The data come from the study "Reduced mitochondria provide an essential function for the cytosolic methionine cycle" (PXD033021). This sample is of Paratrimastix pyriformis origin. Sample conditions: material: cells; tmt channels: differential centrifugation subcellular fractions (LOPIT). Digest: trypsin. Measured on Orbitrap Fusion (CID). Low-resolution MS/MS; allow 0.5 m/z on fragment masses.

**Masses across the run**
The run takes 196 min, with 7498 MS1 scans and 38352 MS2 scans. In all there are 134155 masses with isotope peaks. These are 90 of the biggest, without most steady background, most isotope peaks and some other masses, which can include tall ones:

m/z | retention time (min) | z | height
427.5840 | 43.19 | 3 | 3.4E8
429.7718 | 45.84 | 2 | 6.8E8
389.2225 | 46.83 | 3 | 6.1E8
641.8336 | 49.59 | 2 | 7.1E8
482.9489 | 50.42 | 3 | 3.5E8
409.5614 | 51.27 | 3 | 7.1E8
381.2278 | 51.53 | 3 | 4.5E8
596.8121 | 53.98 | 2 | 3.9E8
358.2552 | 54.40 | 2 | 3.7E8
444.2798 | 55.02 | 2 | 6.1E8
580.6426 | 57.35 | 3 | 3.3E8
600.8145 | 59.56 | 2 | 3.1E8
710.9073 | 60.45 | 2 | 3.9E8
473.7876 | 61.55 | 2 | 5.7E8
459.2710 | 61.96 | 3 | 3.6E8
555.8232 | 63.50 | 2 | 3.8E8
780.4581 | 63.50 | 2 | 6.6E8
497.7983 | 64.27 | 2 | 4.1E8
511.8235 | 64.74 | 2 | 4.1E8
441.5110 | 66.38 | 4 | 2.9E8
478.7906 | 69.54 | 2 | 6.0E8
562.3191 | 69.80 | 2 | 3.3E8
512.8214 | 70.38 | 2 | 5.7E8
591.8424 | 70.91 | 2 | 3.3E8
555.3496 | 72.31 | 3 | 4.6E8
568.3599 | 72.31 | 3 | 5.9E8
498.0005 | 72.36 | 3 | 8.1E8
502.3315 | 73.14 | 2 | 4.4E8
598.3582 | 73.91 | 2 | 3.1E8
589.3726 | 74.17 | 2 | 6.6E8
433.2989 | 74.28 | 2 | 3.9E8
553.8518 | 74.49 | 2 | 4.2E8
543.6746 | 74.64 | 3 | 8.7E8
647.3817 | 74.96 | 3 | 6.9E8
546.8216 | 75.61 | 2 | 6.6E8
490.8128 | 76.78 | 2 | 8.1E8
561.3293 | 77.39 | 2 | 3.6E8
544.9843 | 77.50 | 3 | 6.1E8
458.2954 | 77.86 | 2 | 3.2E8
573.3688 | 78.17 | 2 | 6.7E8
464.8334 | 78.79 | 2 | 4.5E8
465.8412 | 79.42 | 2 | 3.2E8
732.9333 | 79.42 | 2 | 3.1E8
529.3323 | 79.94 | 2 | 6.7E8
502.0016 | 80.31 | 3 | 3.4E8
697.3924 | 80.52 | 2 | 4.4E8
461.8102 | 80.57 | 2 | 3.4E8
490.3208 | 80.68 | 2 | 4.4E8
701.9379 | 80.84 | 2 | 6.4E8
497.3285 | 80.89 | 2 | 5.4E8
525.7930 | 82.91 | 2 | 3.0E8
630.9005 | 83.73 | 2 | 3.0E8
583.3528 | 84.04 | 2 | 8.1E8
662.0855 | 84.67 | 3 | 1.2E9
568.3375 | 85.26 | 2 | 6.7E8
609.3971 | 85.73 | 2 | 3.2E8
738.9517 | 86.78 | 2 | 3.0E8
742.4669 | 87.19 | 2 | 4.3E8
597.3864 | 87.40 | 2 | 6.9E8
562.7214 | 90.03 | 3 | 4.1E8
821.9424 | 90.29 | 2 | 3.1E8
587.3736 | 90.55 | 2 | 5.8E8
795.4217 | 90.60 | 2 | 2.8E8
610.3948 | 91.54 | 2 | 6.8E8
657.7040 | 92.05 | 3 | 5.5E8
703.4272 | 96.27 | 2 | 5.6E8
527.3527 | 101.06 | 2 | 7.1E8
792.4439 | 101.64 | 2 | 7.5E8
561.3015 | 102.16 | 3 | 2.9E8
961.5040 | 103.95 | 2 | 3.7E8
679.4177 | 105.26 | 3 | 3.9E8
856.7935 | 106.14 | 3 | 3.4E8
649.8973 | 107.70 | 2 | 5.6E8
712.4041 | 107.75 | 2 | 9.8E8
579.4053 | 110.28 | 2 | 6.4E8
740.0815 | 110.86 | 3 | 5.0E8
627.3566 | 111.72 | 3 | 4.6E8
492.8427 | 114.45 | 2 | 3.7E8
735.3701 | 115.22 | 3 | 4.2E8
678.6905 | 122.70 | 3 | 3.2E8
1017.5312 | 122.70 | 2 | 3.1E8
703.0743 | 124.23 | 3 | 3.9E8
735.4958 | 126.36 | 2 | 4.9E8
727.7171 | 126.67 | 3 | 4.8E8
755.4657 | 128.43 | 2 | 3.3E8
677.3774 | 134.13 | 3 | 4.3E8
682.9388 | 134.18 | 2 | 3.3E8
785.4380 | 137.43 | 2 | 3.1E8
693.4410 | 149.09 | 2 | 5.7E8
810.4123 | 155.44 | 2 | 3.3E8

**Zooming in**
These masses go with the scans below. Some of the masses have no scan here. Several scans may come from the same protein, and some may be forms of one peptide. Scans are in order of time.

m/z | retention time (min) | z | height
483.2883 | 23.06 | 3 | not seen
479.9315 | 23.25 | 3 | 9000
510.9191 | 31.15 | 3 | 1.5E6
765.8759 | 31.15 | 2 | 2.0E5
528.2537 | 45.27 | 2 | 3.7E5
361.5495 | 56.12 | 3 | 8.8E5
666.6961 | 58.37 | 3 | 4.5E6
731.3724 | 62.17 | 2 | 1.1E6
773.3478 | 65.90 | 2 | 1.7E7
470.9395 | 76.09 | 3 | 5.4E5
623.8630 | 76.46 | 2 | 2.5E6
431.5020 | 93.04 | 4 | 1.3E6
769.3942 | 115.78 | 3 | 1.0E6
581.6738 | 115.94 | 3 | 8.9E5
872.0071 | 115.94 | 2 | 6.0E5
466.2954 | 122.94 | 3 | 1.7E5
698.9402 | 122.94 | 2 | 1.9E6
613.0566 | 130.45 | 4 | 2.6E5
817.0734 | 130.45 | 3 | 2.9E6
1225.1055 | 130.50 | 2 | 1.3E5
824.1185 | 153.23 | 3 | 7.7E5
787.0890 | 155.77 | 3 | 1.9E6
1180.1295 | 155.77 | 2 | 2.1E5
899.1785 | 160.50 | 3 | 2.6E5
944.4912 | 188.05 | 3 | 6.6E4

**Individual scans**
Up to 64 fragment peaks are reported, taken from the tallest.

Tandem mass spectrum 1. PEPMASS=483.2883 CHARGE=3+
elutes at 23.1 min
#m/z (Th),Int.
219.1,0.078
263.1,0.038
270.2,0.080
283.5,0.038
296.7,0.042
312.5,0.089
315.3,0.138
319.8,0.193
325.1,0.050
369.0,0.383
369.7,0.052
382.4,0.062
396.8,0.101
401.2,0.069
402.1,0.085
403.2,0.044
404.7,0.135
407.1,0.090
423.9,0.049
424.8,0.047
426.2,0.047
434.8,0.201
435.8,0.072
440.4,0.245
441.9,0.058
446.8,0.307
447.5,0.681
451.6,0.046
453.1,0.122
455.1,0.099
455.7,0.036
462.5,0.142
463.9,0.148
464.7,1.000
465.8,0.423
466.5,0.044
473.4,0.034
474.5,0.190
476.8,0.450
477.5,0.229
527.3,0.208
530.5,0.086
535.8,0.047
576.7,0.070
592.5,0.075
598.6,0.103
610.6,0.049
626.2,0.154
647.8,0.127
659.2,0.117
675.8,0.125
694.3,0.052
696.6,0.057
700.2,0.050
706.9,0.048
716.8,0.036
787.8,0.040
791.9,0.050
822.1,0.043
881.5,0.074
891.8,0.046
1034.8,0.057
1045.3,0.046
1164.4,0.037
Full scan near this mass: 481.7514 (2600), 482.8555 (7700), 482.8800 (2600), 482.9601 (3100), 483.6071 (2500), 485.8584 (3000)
Peptide: no reliable match

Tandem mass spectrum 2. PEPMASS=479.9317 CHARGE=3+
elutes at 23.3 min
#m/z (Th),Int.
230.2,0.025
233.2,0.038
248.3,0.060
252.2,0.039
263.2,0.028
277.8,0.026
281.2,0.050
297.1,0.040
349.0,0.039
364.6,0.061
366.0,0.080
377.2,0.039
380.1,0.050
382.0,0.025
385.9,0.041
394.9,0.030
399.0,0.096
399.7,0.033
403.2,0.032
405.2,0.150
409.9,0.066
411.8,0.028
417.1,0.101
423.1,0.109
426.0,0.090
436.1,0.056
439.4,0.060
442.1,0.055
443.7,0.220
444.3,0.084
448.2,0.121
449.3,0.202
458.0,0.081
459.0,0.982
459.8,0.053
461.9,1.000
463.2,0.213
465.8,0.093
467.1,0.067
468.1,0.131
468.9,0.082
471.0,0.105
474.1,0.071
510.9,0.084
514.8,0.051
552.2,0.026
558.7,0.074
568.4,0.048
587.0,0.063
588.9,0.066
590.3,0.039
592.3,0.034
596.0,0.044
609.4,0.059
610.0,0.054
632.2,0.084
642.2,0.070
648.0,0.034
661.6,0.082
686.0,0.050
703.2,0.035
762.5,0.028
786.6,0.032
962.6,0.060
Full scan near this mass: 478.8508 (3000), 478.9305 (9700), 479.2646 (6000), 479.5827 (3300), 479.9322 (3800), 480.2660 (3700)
Peptide: none found

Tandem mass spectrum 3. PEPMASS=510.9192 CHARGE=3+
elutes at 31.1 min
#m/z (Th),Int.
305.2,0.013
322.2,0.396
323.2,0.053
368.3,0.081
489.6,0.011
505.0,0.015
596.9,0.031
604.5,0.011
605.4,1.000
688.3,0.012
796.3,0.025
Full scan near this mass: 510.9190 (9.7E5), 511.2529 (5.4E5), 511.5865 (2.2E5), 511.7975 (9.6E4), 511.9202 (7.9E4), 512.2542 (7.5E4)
Peptide: (+229.16)-RHPDC(+57.02)QADFR
P(correct): 85%
Protein: Uncharacterized protein (PAPYR_4138, A0ABQ8UKK4)
Fragment annotation:
322.2 y2
368.3 b4²⁺
605.4 b8²⁺
796.3 y6

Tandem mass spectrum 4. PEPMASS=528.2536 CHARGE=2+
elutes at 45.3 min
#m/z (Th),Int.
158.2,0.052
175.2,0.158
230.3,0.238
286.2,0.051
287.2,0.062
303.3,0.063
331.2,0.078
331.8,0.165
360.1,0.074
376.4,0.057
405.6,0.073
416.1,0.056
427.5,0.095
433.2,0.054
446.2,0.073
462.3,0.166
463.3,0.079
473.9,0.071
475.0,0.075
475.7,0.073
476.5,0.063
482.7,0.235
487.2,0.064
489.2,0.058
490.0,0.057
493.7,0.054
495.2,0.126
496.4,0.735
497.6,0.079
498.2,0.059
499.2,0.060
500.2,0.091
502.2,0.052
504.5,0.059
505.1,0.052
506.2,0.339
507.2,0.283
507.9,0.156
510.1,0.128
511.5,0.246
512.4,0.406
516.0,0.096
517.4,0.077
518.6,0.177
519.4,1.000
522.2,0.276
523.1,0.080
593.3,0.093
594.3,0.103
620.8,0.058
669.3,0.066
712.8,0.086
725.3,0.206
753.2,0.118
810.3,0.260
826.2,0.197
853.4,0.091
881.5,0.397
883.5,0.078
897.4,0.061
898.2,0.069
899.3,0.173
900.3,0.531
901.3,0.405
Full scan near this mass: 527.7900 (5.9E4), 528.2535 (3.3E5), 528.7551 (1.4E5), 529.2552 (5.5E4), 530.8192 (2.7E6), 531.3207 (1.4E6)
Peptide: (+229.16)-TMMC(+57.02)GAR
P(correct): 99%
Protein: Uncharacterized protein (PAPYR_4138, A0ABQ8UKK4)
Fragment annotation:
158.2 y1-NH3
175.2 y1
286.2 y3-NH3
331.2 b1
446.2 y4-NH3
462.3 b2
519.4 p-H2O²⁺
593.3 b3
594.3 y5
725.3 y6
753.2 b4
810.3 b5
853.4 a6
881.5 b6

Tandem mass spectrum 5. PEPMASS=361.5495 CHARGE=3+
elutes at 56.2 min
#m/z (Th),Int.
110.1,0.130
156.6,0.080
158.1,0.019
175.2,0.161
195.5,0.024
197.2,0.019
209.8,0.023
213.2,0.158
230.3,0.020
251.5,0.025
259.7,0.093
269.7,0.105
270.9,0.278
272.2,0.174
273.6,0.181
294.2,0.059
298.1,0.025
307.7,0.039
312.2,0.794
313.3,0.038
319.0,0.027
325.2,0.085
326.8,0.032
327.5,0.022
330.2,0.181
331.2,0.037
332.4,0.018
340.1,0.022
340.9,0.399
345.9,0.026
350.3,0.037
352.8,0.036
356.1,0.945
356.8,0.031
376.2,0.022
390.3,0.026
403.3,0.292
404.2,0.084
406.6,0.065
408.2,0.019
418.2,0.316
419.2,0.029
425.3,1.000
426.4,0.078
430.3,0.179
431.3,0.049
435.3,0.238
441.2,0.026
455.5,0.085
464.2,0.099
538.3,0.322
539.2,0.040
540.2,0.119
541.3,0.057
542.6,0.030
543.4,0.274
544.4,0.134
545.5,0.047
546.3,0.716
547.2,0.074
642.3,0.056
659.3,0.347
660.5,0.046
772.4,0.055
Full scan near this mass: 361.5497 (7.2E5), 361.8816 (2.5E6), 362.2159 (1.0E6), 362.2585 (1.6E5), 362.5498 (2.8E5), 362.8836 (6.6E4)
Peptide: (+229.16)-TVLHMPR
P(correct): 99%
Protein: Uncharacterized protein (PAPYR_4138, A0ABQ8UKK4)
Fragment annotation:
110.1 imm. H
175.2 y1
270.9 y4²⁺
272.2 y2
340.9 b4²⁺
403.3 y3
404.2 y3 M+1
430.3 b2
431.3 b2 M+1
540.2 y4
541.3 y4 M+1
543.4 b3

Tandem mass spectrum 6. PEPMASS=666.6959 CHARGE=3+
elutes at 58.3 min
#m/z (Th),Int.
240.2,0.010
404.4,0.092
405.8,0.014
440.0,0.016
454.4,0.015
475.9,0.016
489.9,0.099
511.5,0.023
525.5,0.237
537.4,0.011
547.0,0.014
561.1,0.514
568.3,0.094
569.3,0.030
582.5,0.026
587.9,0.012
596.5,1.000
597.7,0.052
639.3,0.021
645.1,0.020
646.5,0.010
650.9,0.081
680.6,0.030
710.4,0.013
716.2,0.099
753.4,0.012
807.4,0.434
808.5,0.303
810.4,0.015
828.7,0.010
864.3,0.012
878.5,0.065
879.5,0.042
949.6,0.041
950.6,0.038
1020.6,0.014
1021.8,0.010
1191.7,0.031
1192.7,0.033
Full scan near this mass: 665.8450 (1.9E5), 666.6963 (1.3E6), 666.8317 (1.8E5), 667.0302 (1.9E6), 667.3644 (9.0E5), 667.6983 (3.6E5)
Peptide: (+229.16)-GLHSEGPAAAAPAAPGAAPR
P(correct): 99%
Protein: Uncharacterized protein (PAPYR_4138, A0ABQ8UKK4)
Fragment annotation:
404.4 y9²⁺
489.9 b8²⁺
525.5 b9²⁺
561.1 b10²⁺
568.3 y6
569.3 y6 M+1
596.5 b11²⁺
639.3 y7
680.6 b13²⁺
710.4 y8
716.2 b14²⁺
753.4 b5
807.4 y9
810.4 b6
878.5 y10
949.6 y11
1020.6 y12
1021.8 y12 M+1
1191.7 b11

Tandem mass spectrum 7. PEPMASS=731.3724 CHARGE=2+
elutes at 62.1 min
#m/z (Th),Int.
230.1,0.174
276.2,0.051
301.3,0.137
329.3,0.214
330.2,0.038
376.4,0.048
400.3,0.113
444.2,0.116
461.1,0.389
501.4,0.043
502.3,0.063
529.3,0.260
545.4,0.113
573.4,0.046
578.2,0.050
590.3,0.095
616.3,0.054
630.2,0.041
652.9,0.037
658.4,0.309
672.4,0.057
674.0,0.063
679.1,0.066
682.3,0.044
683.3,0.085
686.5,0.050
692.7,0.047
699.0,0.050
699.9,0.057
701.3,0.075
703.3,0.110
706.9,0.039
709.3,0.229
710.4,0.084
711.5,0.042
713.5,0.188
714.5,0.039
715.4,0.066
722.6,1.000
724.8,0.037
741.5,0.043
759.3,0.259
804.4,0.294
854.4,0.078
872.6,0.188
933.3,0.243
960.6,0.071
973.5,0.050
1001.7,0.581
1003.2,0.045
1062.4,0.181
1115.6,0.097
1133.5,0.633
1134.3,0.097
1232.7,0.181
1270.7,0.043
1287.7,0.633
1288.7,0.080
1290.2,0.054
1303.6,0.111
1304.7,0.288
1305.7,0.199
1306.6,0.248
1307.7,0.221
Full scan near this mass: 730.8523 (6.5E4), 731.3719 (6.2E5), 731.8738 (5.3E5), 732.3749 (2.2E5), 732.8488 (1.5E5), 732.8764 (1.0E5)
Peptide: (+229.16)-VAEETLENGDR
P(correct): 99%
Protein: Uncharacterized protein (PAPYR_2242, A0ABQ8UPX3)
Fragment annotation:
301.3 a1
329.3 b1
400.3 b2
444.2 y4-NH3
461.1 y4
501.4 a3
529.3 b3
590.3 y5
658.4 b4
686.5 y6-NH3
703.3 y6
722.6 p-H2O²⁺
741.5 b5-H2O
759.3 b5
804.4 y7
854.4 b6-H2O
872.6 b6
933.3 y8
973.5 a7
1001.7 b7
1062.4 y9
1115.6 b8
1133.5 y10
1134.3 y10 M+1
1270.7 b10-NH3
1287.7 b10
1288.7 b10 M+1

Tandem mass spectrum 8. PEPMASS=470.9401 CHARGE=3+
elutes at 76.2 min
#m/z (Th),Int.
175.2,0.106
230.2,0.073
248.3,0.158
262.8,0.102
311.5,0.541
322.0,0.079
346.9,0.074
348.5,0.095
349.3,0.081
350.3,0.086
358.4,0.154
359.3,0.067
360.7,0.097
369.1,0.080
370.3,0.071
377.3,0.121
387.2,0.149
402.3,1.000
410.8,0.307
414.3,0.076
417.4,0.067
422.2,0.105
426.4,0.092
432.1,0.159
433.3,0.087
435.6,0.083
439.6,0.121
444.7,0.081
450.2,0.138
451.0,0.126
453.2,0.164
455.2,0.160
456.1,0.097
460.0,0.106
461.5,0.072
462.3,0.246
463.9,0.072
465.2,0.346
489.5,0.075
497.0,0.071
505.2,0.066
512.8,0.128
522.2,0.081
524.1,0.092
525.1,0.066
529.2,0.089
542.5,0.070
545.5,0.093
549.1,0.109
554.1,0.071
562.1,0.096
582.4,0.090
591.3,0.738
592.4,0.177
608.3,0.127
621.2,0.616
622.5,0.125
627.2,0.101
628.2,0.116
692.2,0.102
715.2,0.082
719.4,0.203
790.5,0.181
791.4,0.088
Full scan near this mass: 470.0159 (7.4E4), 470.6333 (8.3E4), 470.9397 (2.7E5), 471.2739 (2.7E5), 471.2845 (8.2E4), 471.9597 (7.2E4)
Peptide: (+229.16)-FVDQAPHLVR
P(correct): 99%
Protein: Protein kinase domain-containing protein (PAPYR_4618, A0ABQ8UJD5)
Fragment annotation:
175.2 y1
262.8 y4²⁺
311.5 y5²⁺
346.9 y6²⁺
377.3 b1
387.2 y3
410.8 y7²⁺
465.2 p-H2O³⁺
512.8 b7²⁺
524.1 y4
591.3 b3
592.4 b3 M+1
621.2 y5
692.2 y6
719.4 b4
790.5 b5
791.4 b5 M+1

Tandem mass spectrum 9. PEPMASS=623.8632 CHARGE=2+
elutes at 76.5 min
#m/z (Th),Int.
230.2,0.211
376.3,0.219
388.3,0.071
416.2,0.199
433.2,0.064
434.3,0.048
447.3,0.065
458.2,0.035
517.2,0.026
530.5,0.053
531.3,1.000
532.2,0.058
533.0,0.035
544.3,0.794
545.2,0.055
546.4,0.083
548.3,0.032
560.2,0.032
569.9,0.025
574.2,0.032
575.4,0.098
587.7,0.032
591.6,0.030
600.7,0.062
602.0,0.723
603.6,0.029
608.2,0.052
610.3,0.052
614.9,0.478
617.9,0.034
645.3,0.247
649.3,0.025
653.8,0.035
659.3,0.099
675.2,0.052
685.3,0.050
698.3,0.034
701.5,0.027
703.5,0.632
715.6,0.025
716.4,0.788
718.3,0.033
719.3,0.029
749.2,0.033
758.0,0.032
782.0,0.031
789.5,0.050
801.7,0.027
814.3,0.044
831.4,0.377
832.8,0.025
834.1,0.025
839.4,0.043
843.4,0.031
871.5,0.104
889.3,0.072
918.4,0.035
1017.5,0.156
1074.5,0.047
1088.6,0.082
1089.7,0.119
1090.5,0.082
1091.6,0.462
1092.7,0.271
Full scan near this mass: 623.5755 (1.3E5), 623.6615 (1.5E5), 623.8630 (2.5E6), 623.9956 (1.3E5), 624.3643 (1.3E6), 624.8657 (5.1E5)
Peptide: (+229.16)-WDATPAK(+229.16)
P(correct): 99%
Protein: Splicing factor 3B subunit 1 (PAPYR_8983, A0ABQ8UF48)
Fragment annotation:
376.3 y1
388.3 a1
416.2 b1
447.3 y2
531.3 b2
532.2 b2 M+1
544.3 y3
545.2 y3 M+1
574.2 a3
614.9 p-H2O²⁺
645.3 y4
685.3 b4-H2O
703.5 b4
716.4 y5
814.3 y6-NH3
831.4 y6
871.5 b6

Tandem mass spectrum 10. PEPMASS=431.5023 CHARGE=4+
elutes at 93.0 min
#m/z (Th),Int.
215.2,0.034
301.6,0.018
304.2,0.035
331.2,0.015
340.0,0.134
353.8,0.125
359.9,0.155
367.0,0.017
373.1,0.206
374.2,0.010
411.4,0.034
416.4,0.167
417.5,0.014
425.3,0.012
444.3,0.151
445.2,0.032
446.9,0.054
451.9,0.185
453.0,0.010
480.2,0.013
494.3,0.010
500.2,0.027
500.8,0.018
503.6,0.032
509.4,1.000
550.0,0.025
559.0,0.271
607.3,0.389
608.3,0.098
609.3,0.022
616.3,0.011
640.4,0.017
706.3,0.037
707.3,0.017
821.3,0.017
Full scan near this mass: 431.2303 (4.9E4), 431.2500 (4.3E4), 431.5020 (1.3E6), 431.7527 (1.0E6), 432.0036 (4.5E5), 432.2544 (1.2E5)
Peptide: (+229.16)-TLYVDALGHVIHR
P(correct): 99%
Protein: Uncharacterized protein (PAPYR_4138, A0ABQ8UKK4)
Fragment annotation:
304.2 b3²⁺
340.0 y9³⁺
353.8 b4²⁺
359.9 y6²⁺
373.1 y10³⁺
411.4 b5²⁺
416.4 y7²⁺ or a2
444.3 b2
445.2 b2 M+1
446.9 b6²⁺
451.9 y8²⁺
500.2 y9-H2O²⁺
503.6 b7²⁺
509.4 y9²⁺
550.0 y10-H2O²⁺
559.0 y10²⁺
607.3 b3
608.3 b3 M+1

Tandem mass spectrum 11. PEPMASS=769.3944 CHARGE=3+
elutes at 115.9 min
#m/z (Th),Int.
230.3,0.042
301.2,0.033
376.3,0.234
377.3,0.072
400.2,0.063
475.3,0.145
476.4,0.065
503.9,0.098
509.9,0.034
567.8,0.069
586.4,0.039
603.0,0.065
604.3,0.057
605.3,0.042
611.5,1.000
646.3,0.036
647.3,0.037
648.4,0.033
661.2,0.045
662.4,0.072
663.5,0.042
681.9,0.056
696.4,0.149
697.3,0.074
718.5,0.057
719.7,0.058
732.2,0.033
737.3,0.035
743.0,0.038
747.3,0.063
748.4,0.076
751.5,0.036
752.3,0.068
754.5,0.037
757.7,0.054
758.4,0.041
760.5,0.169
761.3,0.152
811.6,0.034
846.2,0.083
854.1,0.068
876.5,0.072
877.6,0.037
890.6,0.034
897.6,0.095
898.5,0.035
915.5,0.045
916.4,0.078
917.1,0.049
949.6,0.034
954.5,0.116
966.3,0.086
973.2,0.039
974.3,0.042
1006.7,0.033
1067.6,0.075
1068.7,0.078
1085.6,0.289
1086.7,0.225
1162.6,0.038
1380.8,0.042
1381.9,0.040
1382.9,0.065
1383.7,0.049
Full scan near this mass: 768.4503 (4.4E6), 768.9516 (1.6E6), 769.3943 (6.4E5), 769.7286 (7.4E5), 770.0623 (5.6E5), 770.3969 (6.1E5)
Peptide: NWVLSSVEGISQC(+57.02)QNEVK(+229.16)
P(correct): 99%
Protein: Endoplasmic reticulum-Golgi intermediate compartment protein 3 (PAPYR_286, A0ABQ8UZP4)
Fragment annotation:
301.2 b2
376.3 y1
377.3 y1 M+1
400.2 b3
475.3 y2
503.9 y6²⁺
567.8 y7²⁺
586.4 y3-H2O
604.3 y3
611.5 y8²⁺
696.4 y10²⁺
718.5 y4
846.2 y5
854.1 y13²⁺
897.6 y14²⁺
915.5 b8
916.4 b16²⁺
966.3 b17²⁺
1006.7 y6
1067.6 b10-H2O
1085.6 b10
1086.7 b10 M+1

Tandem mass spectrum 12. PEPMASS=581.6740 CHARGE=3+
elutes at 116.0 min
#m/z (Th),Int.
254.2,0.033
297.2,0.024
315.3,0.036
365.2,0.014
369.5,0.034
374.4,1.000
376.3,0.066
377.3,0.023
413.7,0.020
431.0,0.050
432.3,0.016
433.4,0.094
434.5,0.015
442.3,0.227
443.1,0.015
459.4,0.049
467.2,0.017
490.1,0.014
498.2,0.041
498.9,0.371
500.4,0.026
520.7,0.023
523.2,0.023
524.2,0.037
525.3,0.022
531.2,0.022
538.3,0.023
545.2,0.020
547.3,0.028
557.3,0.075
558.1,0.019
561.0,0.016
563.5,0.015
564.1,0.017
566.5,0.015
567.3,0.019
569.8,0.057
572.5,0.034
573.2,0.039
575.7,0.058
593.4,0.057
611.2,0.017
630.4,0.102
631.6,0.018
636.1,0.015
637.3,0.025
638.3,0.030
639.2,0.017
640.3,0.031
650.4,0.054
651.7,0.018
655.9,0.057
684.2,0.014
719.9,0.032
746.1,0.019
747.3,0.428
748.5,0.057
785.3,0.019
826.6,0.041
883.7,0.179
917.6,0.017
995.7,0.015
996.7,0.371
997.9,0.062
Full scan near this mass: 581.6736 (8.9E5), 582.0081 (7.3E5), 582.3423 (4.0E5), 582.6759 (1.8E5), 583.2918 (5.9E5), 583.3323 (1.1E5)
Peptide: (+229.16)-MAVVPVGLPGC(+57.02)GK(+229.16)
P(correct): 99%
Protein: Uncharacterized protein (PAPYR_4138, A0ABQ8UKK4)
Fragment annotation:
297.2 y3²⁺
374.4 y5²⁺
376.3 y1
377.3 y1 M+1
431.0 y6²⁺
433.4 y2
434.5 y2 M+1
442.3 b7²⁺
459.4 y7²⁺
498.9 b8²⁺
547.3 b9²⁺
557.3 y9²⁺
593.4 y3
630.4 b4
631.6 b4 M+1
650.4 y4
655.9 b11²⁺
747.3 y5
748.5 y5 M+1
826.6 b6
883.7 b7
917.6 y7
996.7 b8

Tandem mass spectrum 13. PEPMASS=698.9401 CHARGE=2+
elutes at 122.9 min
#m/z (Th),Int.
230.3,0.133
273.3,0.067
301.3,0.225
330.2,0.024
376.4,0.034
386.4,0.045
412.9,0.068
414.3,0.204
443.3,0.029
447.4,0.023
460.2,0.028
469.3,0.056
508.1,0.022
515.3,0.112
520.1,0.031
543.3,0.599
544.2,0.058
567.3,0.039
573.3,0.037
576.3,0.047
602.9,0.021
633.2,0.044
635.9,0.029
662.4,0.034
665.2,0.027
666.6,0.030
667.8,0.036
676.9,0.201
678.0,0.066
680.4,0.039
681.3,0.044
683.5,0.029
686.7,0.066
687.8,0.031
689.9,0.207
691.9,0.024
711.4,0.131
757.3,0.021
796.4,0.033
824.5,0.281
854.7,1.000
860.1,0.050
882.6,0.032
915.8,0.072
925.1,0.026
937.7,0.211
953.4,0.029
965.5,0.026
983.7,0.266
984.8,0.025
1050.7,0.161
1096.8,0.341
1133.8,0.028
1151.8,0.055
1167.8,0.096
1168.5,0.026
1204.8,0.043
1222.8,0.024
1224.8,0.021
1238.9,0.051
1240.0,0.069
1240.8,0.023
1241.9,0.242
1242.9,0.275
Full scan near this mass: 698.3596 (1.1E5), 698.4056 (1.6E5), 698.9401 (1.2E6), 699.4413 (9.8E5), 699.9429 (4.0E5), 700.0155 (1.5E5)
Peptide: (+229.16)-ALEPALLLTAR
P(correct): 99%
Protein: Uncharacterized protein (PAPYR_4138, A0ABQ8UKK4)
Fragment annotation:
273.3 a1
301.3 b1
330.2 y3-NH3
386.4 a2
414.3 b2
443.3 y4-NH3
460.2 y4
515.3 a3
543.3 b3
544.2 b3 M+1
573.3 y5
683.5 a5
689.9 p-H2O²⁺
711.4 b5
824.5 b6
854.7 y8
937.7 b7
983.7 y9
984.8 y9 M+1
1050.7 b8
1096.8 y10
1133.8 b9-H2O
1151.8 b9
1204.8 b10-H2O
1222.8 b10

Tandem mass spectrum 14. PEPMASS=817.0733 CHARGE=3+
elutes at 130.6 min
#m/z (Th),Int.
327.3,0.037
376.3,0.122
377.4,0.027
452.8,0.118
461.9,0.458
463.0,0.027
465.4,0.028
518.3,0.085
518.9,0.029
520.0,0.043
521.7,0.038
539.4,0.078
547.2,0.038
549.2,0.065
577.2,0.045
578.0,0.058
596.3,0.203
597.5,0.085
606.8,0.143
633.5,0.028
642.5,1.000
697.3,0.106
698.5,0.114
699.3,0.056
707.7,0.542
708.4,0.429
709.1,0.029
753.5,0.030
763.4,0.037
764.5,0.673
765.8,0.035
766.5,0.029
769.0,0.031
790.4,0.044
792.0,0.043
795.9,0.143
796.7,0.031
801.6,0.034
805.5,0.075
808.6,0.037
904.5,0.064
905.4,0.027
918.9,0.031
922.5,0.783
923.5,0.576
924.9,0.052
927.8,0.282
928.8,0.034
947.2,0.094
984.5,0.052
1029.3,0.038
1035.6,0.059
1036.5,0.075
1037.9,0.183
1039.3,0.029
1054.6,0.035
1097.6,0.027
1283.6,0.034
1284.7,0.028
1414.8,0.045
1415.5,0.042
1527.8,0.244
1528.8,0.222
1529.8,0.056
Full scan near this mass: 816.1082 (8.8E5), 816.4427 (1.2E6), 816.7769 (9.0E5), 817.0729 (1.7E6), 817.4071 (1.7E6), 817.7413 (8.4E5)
Peptide: (+229.16)-YMSDEEIDAMLPQTGYK(+229.16)
P(correct): 99%
Protein: Splicing factor 3B subunit 1 (PAPYR_8983, A0ABQ8UF48)
Fragment annotation:
376.3 y1
377.4 y1 M+1
461.9 y6²⁺
518.3 y7²⁺
539.4 y2
596.3 y3
597.5 y3 M+1
606.8 b8²⁺
642.5 b9²⁺
697.3 y4
707.7 b10²⁺
764.5 b11²⁺
904.5 y6-H2O
905.4 y6-H2O M+1
922.5 y6
923.5 y6 M+1
927.8 b14²⁺
947.2 b15-H2O²⁺
984.5 b6
1035.6 y7
1037.9 b16²⁺
1097.6 b7
1283.6 b9
1284.7 b9 M+1
1527.8 b11
1528.8 b11 M+1

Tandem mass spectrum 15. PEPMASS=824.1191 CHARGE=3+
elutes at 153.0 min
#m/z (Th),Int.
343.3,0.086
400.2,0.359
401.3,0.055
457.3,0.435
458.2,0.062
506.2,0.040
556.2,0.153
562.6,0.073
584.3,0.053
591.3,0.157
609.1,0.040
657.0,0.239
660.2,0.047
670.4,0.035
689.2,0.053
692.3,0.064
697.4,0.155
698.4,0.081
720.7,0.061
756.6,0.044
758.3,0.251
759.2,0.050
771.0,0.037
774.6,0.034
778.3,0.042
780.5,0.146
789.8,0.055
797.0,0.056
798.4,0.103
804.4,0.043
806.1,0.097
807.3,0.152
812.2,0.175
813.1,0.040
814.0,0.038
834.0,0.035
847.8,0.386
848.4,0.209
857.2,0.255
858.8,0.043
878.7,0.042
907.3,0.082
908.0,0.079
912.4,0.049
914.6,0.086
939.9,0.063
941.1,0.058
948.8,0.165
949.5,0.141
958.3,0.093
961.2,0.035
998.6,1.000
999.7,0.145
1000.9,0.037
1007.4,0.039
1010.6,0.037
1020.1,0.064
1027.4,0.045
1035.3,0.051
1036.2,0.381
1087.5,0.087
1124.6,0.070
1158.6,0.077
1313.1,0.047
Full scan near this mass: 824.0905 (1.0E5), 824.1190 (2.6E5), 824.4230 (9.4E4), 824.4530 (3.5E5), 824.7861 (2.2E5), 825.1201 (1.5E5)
Peptide: (+229.16)-VAALIC(+57.02)GPLGMAETVTTVGGPAR
P(correct): 99%
Protein: Uncharacterized protein (PAPYR_4138, A0ABQ8UKK4)
Fragment annotation:
343.3 y3
400.2 y4 or b2
457.3 y5
458.2 y5 M+1
556.2 y6
584.3 b4
591.3 b10²⁺
657.0 b11²⁺
692.3 b12²⁺
697.4 b5
698.4 b5 M+1
758.3 y8
759.2 y8 M+1
798.4 b14-H2O²⁺ or y17-H2O²⁺
807.3 y17²⁺ or b14²⁺
847.8 b15-H2O²⁺
857.2 b15²⁺ or y9
907.3 b16²⁺
914.6 b7
958.3 y10
998.6 b18-H2O²⁺
1036.2 y21²⁺ or b19²⁺
1087.5 y11
1124.6 b9
1158.6 y12

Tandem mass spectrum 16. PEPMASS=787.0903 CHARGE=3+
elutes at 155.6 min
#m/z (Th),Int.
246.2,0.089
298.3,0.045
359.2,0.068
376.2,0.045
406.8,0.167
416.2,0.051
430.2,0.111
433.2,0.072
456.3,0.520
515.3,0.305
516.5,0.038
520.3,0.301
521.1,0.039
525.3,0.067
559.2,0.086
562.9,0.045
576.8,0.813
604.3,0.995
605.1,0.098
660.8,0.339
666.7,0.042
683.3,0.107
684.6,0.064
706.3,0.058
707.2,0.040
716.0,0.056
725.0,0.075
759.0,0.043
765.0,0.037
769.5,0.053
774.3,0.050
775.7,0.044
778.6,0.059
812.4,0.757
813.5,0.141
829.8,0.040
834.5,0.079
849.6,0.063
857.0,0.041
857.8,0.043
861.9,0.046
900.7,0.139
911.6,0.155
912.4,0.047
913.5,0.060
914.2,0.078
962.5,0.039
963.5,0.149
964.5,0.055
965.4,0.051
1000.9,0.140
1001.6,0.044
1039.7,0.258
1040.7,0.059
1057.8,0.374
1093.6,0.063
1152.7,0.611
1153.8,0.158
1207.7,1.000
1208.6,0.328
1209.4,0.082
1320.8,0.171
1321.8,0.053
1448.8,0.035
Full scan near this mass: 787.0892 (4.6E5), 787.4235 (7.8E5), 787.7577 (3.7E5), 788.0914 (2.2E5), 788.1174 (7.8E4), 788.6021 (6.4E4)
Peptide: (+229.16)-ADVPAEVQLPFEQFEAIAR
P(correct): 99%
Protein: Uncharacterized protein (PAPYR_4138, A0ABQ8UKK4)
Fragment annotation:
246.2 y2
359.2 y3
406.8 b6²⁺
416.2 b2
430.2 y4
456.3 b7²⁺
515.3 b3
516.5 b3 M+1
520.3 b8²⁺
559.2 y5
576.8 b9²⁺
604.3 y10²⁺
660.8 y11²⁺
706.3 y6
716.0 y12-H2O²⁺
725.0 y12²⁺
812.4 b6
813.5 b6 M+1
834.5 y7
900.7 b14²⁺
911.6 b7
912.4 b7 M+1
963.5 y8
964.5 y8 M+1
1000.9 b16²⁺
1039.7 b8
1040.7 b8 M+1
1057.8 b17²⁺
1152.7 b9
1153.8 b9 M+1
1207.7 y10
1208.6 y10 M+1
1320.8 y11
1321.8 y11 M+1
1448.8 y12

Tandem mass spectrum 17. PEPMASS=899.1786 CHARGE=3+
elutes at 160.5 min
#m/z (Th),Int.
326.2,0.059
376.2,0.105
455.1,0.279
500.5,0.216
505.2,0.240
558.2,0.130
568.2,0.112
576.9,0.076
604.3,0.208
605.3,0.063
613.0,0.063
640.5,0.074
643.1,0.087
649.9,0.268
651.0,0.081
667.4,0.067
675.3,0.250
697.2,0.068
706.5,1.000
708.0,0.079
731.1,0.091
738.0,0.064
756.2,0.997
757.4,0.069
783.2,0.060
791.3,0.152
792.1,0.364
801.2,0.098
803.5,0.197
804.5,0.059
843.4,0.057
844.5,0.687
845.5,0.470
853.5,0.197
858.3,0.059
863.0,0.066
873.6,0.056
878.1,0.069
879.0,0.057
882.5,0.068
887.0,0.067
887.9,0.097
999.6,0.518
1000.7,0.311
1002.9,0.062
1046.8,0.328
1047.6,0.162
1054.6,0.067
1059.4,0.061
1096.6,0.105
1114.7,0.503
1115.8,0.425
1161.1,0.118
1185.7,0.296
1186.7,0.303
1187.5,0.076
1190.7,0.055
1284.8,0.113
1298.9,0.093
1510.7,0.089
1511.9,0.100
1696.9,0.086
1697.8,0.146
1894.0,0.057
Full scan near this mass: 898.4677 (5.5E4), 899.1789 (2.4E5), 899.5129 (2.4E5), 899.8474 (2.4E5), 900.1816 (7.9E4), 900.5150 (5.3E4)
Peptide: unidentified

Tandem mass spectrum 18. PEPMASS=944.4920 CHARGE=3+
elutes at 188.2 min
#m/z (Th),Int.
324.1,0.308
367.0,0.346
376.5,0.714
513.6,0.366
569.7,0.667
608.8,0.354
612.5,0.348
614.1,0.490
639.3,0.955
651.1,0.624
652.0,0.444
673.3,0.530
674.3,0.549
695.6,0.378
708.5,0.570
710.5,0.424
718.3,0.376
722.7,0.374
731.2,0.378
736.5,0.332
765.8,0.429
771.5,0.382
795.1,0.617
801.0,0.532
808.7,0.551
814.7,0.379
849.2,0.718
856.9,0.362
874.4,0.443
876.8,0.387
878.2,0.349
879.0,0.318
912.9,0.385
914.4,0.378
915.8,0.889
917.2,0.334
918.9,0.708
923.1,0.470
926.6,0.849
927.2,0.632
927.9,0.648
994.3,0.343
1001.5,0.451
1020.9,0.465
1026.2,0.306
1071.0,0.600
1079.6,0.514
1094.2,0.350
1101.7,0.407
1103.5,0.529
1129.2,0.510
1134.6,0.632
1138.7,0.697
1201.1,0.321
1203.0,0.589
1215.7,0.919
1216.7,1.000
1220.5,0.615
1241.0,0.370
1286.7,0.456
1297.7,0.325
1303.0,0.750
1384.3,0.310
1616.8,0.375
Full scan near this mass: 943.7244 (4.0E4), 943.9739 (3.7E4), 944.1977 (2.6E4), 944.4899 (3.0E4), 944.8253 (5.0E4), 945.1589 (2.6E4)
Peptide: (+229.16)-TM(+15.99)PGVFFIYDLSPIMVELTEQR
P(correct): 90%
Protein: Endoplasmic reticulum-Golgi intermediate compartment protein 3 (PAPYR_286, A0ABQ8UZP4)
Fragment annotation:
708.5 y12²⁺
765.8 b11²⁺ or y13²⁺
874.4 y7
914.4 b14²⁺
1129.2 y19²⁺
1138.7 b8
1201.1 b19²⁺
1215.7 y10
1303.0 y11
1616.8 b12

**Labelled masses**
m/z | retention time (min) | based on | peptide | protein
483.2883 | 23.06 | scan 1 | unassigned | -
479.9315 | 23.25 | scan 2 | unassigned | -
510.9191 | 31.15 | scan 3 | (+229.16)-RHPDC(+57.02)QADFR | Uncharacterized protein (A0ABQ8UKK4)
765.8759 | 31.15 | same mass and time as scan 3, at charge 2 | (+229.16)-RHPDC(+57.02)QADFR | Uncharacterized protein (A0ABQ8UKK4)
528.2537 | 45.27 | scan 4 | (+229.16)-TMMC(+57.02)GAR | Uncharacterized protein (A0ABQ8UKK4)
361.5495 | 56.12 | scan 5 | (+229.16)-TVLHMPR | Uncharacterized protein (A0ABQ8UKK4)
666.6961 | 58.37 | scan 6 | (+229.16)-GLHSEGPAAAAPAAPGAAPR | Uncharacterized protein (A0ABQ8UKK4)
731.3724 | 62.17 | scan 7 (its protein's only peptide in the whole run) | (+229.16)-VAEETLENGDR | Uncharacterized protein (A0ABQ8UPX3) (rests on one peptide)
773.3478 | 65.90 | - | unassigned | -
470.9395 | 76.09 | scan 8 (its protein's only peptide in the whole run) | (+229.16)-FVDQAPHLVR | Protein kinase domain-containing protein (A0ABQ8UJD5) (rests on one peptide)
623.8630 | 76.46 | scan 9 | (+229.16)-WDATPAK(+229.16) | Splicing factor 3B subunit 1 (A0ABQ8UF48)
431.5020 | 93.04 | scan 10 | (+229.16)-TLYVDALGHVIHR | Uncharacterized protein (A0ABQ8UKK4)
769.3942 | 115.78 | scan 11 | NWVLSSVEGISQC(+57.02)QNEVK(+229.16) | Endoplasmic reticulum-Golgi intermediate compartment protein 3 (A0ABQ8UZP4)
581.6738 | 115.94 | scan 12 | (+229.16)-MAVVPVGLPGC(+57.02)GK(+229.16) | Uncharacterized protein (A0ABQ8UKK4)
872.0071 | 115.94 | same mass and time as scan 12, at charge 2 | (+229.16)-MAVVPVGLPGC(+57.02)GK(+229.16) | Uncharacterized protein (A0ABQ8UKK4)
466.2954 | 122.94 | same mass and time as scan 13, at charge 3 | (+229.16)-ALEPALLLTAR | Uncharacterized protein (A0ABQ8UKK4)
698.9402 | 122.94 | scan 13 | (+229.16)-ALEPALLLTAR | Uncharacterized protein (A0ABQ8UKK4)
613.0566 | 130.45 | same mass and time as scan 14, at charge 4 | (+229.16)-YMSDEEIDAMLPQTGYK(+229.16) | Splicing factor 3B subunit 1 (A0ABQ8UF48)
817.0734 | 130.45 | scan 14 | (+229.16)-YMSDEEIDAMLPQTGYK(+229.16) | Splicing factor 3B subunit 1 (A0ABQ8UF48)
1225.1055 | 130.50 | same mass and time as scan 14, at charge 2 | (+229.16)-YMSDEEIDAMLPQTGYK(+229.16) | Splicing factor 3B subunit 1 (A0ABQ8UF48)
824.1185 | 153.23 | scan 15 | (+229.16)-VAALIC(+57.02)GPLGMAETVTTVGGPAR | Uncharacterized protein (A0ABQ8UKK4)
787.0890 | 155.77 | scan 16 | (+229.16)-ADVPAEVQLPFEQFEAIAR | Uncharacterized protein (A0ABQ8UKK4)
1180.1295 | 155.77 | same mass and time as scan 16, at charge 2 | (+229.16)-ADVPAEVQLPFEQFEAIAR | Uncharacterized protein (A0ABQ8UKK4)
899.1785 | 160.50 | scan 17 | unassigned | -
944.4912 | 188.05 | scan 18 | (+229.16)-TM(+15.99)PGVFFIYDLSPIMVELTEQR | Endoplasmic reticulum-Golgi intermediate compartment protein 3 (A0ABQ8UZP4)

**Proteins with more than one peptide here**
- Scans 3, 4, 5, 6, 10, 12, 13, 15 and 16: 9 peptides of Uncharacterized protein (PAPYR_4138, A0ABQ8UKK4). These scans cover residues 70-89, 246-264, 330-336, 402-421, 534-546, 850-872, 1193-1202 and 1273-1283 of its 1290 residues.
- Scans 9 and 14: 2 peptides of Splicing factor 3B subunit 1 (PAPYR_8983, A0ABQ8UF48). These scans cover residues 81-87 and 176-192 of its 204 residues.
- Scans 11 and 18: 2 peptides of Endoplasmic reticulum-Golgi intermediate compartment protein 3 (PAPYR_286, A0ABQ8UZP4). These scans cover residues 200-217 and 341-362 of its 407 residues.